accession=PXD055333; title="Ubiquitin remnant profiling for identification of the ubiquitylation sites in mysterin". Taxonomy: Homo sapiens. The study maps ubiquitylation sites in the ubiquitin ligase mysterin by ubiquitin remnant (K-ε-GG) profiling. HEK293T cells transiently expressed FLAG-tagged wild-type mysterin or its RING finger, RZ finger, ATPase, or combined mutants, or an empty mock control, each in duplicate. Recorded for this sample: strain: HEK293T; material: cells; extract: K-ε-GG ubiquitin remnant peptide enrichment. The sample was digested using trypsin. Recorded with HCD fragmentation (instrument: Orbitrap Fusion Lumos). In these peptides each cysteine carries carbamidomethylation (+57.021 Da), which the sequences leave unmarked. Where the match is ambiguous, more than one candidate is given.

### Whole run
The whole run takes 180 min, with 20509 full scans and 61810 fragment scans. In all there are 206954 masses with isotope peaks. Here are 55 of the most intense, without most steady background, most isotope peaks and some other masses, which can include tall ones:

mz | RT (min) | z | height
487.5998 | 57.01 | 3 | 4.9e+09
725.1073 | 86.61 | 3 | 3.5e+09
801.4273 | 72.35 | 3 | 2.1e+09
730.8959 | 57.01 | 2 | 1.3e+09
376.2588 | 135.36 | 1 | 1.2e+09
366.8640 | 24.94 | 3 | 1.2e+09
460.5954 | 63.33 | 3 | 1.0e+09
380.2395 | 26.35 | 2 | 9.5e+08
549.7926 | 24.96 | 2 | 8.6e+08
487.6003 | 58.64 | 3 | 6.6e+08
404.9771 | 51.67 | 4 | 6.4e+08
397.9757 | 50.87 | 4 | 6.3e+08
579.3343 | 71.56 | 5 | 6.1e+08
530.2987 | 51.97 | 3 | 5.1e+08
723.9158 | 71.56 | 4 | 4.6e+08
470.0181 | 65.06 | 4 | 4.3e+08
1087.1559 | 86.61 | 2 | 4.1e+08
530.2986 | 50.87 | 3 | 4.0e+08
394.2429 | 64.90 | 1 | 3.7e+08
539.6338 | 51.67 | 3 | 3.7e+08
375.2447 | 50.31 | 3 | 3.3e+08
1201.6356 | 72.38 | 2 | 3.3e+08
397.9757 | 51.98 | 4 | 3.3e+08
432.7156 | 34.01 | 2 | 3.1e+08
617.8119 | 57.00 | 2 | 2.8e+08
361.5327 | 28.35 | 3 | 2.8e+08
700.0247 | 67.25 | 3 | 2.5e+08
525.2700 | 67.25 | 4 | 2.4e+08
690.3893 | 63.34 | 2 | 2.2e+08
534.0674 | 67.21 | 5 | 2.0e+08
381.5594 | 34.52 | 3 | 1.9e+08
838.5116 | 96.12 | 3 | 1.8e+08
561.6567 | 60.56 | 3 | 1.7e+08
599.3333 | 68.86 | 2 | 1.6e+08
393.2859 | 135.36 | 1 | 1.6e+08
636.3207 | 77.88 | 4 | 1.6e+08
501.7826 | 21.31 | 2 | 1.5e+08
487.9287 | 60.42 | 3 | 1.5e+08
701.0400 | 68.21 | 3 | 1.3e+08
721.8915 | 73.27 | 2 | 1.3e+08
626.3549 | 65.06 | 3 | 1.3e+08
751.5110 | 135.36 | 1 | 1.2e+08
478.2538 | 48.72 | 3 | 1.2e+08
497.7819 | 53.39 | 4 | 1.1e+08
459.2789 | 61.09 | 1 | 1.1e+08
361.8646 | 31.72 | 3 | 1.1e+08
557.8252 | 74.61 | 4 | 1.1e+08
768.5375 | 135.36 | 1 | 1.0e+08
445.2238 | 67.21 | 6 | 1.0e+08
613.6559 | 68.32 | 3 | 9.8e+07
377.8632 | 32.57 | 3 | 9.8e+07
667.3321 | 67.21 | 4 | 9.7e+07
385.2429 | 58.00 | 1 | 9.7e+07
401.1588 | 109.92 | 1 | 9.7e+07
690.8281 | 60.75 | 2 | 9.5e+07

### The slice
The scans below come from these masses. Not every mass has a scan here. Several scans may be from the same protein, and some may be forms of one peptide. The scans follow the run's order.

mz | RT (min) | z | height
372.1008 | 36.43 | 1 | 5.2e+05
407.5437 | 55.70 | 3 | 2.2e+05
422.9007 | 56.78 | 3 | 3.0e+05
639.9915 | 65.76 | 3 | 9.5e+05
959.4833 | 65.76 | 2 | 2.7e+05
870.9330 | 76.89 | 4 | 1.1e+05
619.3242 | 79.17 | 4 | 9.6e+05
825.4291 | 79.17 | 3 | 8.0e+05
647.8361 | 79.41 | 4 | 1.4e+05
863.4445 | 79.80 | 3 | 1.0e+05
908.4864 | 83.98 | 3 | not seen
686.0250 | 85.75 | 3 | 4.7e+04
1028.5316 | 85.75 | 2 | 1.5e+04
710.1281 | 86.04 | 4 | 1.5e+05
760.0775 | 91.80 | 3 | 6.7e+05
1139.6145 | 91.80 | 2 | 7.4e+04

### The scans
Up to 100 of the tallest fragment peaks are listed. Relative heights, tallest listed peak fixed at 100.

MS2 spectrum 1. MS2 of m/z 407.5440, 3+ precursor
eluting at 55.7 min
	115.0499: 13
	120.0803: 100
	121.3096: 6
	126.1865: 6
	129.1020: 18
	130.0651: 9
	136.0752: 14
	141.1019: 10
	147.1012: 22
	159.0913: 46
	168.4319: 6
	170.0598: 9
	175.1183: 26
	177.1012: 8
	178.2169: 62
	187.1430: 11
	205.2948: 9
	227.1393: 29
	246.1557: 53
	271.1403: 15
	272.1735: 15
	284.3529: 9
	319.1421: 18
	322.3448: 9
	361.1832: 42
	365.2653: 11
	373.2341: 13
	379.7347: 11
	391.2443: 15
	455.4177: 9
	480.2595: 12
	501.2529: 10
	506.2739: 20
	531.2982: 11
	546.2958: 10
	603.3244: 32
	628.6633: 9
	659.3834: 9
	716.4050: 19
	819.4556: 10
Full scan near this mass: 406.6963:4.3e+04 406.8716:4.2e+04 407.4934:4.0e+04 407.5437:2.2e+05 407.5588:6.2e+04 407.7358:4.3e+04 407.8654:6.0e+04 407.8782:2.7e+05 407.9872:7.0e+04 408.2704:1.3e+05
Proposed peptide: FGNWLK(+114.04)DAR (99%)
Peaks accounted for:
175.1183,y1
246.1557,y2
361.1832,y3
603.3244,y4
716.4050,y5
319.1421,b3
177.1012,a2
120.0803,immonium F
159.0913,immonium W

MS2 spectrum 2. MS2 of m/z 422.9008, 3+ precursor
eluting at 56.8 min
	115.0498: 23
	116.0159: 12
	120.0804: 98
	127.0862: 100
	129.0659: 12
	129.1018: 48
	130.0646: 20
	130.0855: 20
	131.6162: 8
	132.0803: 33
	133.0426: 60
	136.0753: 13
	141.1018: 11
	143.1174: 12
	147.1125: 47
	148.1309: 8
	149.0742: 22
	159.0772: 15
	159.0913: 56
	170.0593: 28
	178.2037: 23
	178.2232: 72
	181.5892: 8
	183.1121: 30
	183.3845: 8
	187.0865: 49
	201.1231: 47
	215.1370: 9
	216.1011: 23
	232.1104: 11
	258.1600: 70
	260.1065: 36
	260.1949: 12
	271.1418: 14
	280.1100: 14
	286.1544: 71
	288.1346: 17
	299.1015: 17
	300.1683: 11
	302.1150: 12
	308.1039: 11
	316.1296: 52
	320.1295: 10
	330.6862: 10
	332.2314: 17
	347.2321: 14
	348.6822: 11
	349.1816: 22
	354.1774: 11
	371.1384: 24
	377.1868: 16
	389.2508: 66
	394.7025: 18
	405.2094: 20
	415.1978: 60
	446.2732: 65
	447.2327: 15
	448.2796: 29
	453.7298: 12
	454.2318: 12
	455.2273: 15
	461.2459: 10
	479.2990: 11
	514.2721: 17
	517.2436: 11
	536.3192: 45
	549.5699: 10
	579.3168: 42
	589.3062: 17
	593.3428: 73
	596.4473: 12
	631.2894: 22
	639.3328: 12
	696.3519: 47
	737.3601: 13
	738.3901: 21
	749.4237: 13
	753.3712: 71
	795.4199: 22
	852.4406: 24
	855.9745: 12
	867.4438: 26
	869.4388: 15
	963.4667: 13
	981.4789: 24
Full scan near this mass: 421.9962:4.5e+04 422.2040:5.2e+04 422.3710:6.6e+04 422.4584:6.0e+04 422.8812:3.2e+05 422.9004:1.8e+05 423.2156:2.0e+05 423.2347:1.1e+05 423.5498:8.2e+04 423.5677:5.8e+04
Proposed peptide: GAFK(+114.04)AVMTSIK (99%)
Peaks accounted for:
147.1125,y1
260.1949,y2
347.2321,y3
448.2796,y4
579.3168,y5
749.4237,y7
129.0659,b2
589.3062,b5
129.1018,y1-18
130.0855,y1-17
330.6862,y6-18^2
286.1544,b5-18^2
120.0804,immonium F

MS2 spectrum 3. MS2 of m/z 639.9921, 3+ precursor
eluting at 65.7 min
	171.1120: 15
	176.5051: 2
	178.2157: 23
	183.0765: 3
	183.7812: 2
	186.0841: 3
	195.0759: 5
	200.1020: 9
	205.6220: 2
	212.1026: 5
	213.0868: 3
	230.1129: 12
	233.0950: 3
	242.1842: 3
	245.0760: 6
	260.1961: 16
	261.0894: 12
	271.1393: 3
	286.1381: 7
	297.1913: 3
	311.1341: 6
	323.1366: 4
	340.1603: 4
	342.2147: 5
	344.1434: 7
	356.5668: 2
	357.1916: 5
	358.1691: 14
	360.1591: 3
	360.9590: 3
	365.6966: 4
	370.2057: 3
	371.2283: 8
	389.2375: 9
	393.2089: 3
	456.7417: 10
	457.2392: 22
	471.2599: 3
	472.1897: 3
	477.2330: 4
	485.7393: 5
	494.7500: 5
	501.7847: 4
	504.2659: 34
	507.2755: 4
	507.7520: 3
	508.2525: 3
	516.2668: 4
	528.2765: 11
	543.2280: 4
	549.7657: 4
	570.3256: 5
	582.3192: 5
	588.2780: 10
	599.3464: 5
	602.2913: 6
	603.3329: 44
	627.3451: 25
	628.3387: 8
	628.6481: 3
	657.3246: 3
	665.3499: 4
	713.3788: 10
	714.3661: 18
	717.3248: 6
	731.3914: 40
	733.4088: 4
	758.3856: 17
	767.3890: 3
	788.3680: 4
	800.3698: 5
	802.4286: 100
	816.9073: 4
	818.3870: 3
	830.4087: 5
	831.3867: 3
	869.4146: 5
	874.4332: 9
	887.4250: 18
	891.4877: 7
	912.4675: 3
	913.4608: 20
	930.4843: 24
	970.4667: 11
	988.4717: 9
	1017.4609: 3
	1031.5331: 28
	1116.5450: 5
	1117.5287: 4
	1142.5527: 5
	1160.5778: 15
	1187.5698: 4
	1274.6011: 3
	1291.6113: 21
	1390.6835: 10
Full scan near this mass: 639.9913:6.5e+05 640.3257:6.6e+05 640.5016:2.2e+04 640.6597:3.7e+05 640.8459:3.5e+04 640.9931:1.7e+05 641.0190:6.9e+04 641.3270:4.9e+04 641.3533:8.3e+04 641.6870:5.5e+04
Proposed peptide: GLDK(+114.04)VMETQAQVDELK (99%)
Peaks accounted for:
260.1961,y2
389.2375,y3
504.2659,y4
603.3329,y5
731.3914,y6
802.4286,y7
930.4843,y8
1031.5331,y9
516.2668,y9^2
1160.5778,y10
1291.6113,y11
1390.6835,y12
816.9073,y13^2
874.4332,y14^2
171.1120,b2
286.1381,b3
528.2765,b4
627.3451,b5
758.3856,b6
887.4250,b7
988.4717,b8
1116.5450,b9
1187.5698,b10
242.1842,y2-18
371.2283,y3-18
713.3788,y6-18
714.3661,y6-17
357.1916,y6-18^2
393.2089,y7-17^2
912.4675,y8-18
913.4608,y8-17
456.7417,y8-18^2
457.2392,y8-17^2
507.7520,y9-17^2
1142.5527,y10-18
1274.6011,y11-17
869.4146,b7-18
970.4667,b8-18
485.7393,b8-18^2
549.7657,b9-18^2
599.3464,a5
200.1020,int QA
212.1026,int TQ-18
230.1129,int TQ
233.0950,int ME-28
245.0760,int DE
261.0894,int ME
342.2147,int K(+114.04)V
344.1434,int VDE
358.1691,int DK(+114.04)
360.1591,int VME
570.3256,int LDK(+114.04)V
588.2780,int DK(+114.04)VM
602.2913,int K(+114.04)VME
508.2525,y9-17^2 iso1

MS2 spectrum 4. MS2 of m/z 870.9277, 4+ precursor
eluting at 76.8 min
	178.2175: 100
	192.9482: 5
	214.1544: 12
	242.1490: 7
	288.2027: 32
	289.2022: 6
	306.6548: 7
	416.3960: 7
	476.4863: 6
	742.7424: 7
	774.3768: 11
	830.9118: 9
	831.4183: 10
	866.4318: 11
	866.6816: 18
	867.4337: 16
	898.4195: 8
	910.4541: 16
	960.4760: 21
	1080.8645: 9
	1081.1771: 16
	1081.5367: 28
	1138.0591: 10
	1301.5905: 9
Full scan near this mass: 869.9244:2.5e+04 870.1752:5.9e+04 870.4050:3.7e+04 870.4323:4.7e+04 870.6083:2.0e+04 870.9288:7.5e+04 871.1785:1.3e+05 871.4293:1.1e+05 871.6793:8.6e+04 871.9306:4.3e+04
Proposed peptide: QLSSEELEQFQK(+114.04)TGTIVVEGHELHDEDIR (60%)
Peaks accounted for:
288.2027,y2
774.3768,y13^2
830.9118,y14^2
960.4760,y17^2
1081.5367,y18^2
242.1490,b2
898.4195,b8-18
1301.5905,b11-18
214.1544,a2
866.4318,parent-18^4
866.6816,parent-17^4
831.4183,y14^2 iso1

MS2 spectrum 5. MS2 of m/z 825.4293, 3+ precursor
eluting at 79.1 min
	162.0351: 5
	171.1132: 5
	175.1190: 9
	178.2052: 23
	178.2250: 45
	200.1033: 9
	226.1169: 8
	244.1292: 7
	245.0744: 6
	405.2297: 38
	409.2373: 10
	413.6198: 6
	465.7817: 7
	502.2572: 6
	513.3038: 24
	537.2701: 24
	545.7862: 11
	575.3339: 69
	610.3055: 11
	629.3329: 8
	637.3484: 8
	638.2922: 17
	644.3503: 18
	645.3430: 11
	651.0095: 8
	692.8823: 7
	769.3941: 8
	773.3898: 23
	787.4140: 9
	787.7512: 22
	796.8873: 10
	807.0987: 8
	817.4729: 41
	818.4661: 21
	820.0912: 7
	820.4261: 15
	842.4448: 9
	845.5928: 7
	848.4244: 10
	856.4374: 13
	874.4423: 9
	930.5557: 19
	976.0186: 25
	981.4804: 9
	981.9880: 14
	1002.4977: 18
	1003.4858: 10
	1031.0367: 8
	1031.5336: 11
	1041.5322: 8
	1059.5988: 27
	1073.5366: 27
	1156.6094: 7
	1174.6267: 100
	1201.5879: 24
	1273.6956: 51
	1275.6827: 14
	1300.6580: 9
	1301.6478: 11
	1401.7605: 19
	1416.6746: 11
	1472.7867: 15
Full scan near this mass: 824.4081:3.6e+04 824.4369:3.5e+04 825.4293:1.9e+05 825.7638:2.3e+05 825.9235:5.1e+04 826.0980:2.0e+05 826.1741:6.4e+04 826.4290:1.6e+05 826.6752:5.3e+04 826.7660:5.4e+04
Proposed peptide: GLDKVMETQAQVDELK(+114.04)GIMVR (99%)
Peaks accounted for:
175.1190,y1
405.2297,y3
575.3339,y5
817.4729,y6
409.2373,y6^2
930.5557,y7
465.7817,y7^2
1059.5988,y8
1174.6267,y9
1273.6956,y10
637.3484,y10^2
1401.7605,y11
1472.7867,y12
1031.0367,y17^2
171.1132,b2
513.3038,b5
644.3503,b6
773.3898,b7
874.4423,b8
1002.4977,b9
1073.5366,b10
537.2701,b10^2
1201.5879,b11
1300.6580,b12
1156.6094,y9-18
842.4448,y14-18^2
200.1033,int QA
244.1292,int DK
1031.5336,y17^2 iso1

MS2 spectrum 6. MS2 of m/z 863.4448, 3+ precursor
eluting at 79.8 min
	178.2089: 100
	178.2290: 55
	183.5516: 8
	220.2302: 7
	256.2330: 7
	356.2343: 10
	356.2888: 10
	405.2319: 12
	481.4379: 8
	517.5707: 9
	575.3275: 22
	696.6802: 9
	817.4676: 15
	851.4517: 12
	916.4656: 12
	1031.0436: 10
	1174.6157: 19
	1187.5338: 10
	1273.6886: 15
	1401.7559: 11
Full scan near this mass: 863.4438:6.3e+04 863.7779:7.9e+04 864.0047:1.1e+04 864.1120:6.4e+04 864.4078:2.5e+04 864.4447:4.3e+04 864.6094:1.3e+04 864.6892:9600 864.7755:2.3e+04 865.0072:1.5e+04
Proposed peptide: GLDK(+114.04)VMETQAQVDELK(+114.04)GIMVR (35%)
Peaks accounted for:
405.2319,y3
575.3275,y5
817.4676,y6
1174.6157,y9
1273.6886,y10
1401.7559,y11
851.4517,y14^2
1031.0436,y17^2

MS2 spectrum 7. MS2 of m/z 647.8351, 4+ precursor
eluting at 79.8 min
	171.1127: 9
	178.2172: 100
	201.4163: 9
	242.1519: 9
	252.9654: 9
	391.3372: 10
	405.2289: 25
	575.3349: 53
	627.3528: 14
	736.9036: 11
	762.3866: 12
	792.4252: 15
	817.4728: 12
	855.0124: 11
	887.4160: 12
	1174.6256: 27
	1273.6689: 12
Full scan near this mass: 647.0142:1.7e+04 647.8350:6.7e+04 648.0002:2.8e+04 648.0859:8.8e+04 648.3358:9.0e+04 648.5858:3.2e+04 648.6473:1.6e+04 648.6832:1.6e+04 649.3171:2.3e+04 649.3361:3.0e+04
Proposed peptide: GLDK(+114.04)VMETQAQVDELK(+114.04)GIMVR (35%)
Peaks accounted for:
405.2289,y3
575.3349,y5
817.4728,y6
1174.6256,y9
736.9036,y12^2
171.1127,b2
627.3528,b5
887.4160,b7
792.4252,y13-17^2

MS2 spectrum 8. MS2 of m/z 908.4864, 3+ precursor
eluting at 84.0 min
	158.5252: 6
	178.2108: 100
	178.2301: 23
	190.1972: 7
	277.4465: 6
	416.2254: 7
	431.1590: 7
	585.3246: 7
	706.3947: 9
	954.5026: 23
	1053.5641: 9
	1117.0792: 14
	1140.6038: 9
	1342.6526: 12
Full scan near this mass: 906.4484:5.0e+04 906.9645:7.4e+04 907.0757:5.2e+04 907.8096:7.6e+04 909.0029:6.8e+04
Proposed peptide: LELLIDKTENLVDSSVTFK(+114.04)TTSR (90%)
Peaks accounted for:
706.3947,y5
954.5026,y7
1053.5641,y8
1140.6038,y9
1342.6526,y11
585.3246,b10^2

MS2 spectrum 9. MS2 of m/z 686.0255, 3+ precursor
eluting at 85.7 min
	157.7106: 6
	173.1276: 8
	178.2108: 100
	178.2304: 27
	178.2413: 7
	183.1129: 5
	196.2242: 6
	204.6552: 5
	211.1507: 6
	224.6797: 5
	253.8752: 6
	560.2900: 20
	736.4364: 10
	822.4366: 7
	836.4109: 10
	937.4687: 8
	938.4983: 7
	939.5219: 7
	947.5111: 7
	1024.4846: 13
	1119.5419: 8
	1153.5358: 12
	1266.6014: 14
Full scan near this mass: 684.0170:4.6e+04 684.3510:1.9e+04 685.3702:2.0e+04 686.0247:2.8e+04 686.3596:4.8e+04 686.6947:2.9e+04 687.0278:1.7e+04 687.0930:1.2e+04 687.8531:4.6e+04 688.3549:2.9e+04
Proposed peptide: LSALYK(+114.04)LESDYEILER (90%)
Peaks accounted for:
822.4366,y6
937.4687,y7
1024.4846,y8
1153.5358,y9
1266.6014,y10
836.4109,y12^2
183.1129,b2-18
173.1276,a2

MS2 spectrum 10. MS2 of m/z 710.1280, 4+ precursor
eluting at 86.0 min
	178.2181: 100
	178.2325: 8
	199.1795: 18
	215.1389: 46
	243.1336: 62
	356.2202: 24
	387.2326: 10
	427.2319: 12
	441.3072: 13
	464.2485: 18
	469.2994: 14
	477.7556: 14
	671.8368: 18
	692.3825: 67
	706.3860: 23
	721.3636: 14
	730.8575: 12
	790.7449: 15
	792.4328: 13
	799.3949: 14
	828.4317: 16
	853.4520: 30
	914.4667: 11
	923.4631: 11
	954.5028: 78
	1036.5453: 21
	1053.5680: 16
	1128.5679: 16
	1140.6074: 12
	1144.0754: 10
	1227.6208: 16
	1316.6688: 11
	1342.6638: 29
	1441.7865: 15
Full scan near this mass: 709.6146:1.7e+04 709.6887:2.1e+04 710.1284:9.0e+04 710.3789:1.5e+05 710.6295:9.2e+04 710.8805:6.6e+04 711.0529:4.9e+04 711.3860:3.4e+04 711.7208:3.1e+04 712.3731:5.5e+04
Compared with scan 8, this peptide measures about 114.05 Da heavier. Shared peaks include that scan's y5, y7, y8, y9 and y11.
Proposed peptide: LELLIDK(+114.04)TENLVDSSVTFK(+114.04)TTSR (80%)
Peaks accounted for:
464.2485,y4
706.3860,y5
853.4520,y6
427.2319,y6^2
954.5028,y7
477.7556,y7^2
1053.5680,y8
1140.6074,y9
1227.6208,y10
1342.6638,y11
671.8368,y11^2
721.3636,y12^2
1128.5679,y18^2
243.1336,b2
356.2202,b3
469.2994,b4
1036.5453,y8-17
215.1389,a2
441.3072,a4

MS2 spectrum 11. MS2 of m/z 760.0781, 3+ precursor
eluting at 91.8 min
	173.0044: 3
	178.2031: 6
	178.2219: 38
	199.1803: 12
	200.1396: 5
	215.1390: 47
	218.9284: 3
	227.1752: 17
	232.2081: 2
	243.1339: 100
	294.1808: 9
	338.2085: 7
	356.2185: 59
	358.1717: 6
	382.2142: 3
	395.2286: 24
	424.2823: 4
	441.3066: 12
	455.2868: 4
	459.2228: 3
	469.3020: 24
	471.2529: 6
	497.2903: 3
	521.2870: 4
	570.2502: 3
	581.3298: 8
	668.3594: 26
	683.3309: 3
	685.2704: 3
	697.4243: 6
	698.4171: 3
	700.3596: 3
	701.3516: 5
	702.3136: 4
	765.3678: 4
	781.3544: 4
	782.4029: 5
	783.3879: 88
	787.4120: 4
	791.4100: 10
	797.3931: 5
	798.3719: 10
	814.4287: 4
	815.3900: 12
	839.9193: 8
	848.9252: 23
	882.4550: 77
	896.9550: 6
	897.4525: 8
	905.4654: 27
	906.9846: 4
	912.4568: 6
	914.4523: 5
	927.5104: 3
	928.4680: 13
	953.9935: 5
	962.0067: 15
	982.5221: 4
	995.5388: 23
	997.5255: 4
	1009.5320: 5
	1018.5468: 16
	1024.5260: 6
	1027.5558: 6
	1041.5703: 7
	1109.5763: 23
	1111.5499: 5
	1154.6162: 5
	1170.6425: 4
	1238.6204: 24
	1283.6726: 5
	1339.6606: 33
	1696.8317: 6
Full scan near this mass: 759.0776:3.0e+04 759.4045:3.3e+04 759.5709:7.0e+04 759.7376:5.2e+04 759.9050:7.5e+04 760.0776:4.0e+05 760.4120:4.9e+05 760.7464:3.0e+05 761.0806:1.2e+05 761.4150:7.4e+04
Proposed peptide: LELLIDK(+114.04)TENLVDSSVTFK (99%)
Peaks accounted for:
294.1808,y2
395.2286,y3
581.3298,y5
668.3594,y6
783.3879,y7
882.4550,y8
995.5388,y9
1109.5763,y10
1238.6204,y11
1339.6606,y12
791.4100,y13^2
1696.8317,y14
848.9252,y14^2
905.4654,y15^2
962.0067,y16^2
1018.5468,y17^2
243.1339,b2
356.2185,b3
469.3020,b4
1283.6726,b10
782.4029,y13-18^2
839.9193,y14-18^2
896.9550,y15-17^2
338.2085,b3-18
215.1390,a2
441.3066,a4
199.1803,int LL-28
227.1752,int LL
358.1717,int DK(+114.04)
455.2868,int LLID
459.2228,int DK(+114.04)T
471.2529,int IDK(+114.04)
897.4525,y15-17^2 iso1

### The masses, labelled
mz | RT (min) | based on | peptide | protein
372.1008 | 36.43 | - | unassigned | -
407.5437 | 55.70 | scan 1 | FGNWLK(+114.04)DAR | IARS1
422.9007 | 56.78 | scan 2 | GAFK(+114.04)AVMTSIK | IARS1
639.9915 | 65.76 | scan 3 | GLDK(+114.04)VMETQAQVDELK | VAMP7
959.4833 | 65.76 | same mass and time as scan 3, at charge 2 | GLDK(+114.04)VMETQAQVDELK | VAMP7
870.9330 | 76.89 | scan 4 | QLSSEELEQFQK(+114.04)TGTIVVEGHELHDEDIR (uncertain) | IARS1, if the peptide is right
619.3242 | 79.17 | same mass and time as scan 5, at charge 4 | GLDKVMETQAQVDELK(+114.04)GIMVR | VAMP7
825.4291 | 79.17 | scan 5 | GLDKVMETQAQVDELK(+114.04)GIMVR | VAMP7
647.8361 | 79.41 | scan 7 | GLDK(+114.04)VMETQAQVDELK(+114.04)GIMVR (only a guess) | VAMP7, if the peptide is right
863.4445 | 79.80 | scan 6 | GLDK(+114.04)VMETQAQVDELK(+114.04)GIMVR (only a guess) | VAMP7, if the peptide is right
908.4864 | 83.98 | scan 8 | LELLIDKTENLVDSSVTFK(+114.04)TTSR | VAMP7
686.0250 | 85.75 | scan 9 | LSALYK(+114.04)LESDYEILER | IARS1
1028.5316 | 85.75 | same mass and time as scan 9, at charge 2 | LSALYK(+114.04)LESDYEILER | IARS1
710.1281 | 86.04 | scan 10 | LELLIDK(+114.04)TENLVDSSVTFK(+114.04)TTSR (uncertain) | VAMP7, if the peptide is right
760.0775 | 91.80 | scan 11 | LELLIDK(+114.04)TENLVDSSVTFK | VAMP7
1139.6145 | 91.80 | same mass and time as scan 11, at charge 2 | LELLIDK(+114.04)TENLVDSSVTFK | VAMP7

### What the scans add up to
- Scans 1, 2 and 9: 3 peptides of Isoleucine--tRNA ligase, cytoplasmic (IARS1, P41252). These scans cover residues 263-278, 445-453 and 907-917 of its 1262 residues. Scan 4 may belong here too.
- Scans 3, 5, 8 and 11: 4 peptides of Vesicle-associated membrane protein 7 (VAMP7, P51809). These scans cover residues 122-142 and 154-176 of its 220 residues. Scans 6, 7 and 10 may belong here too.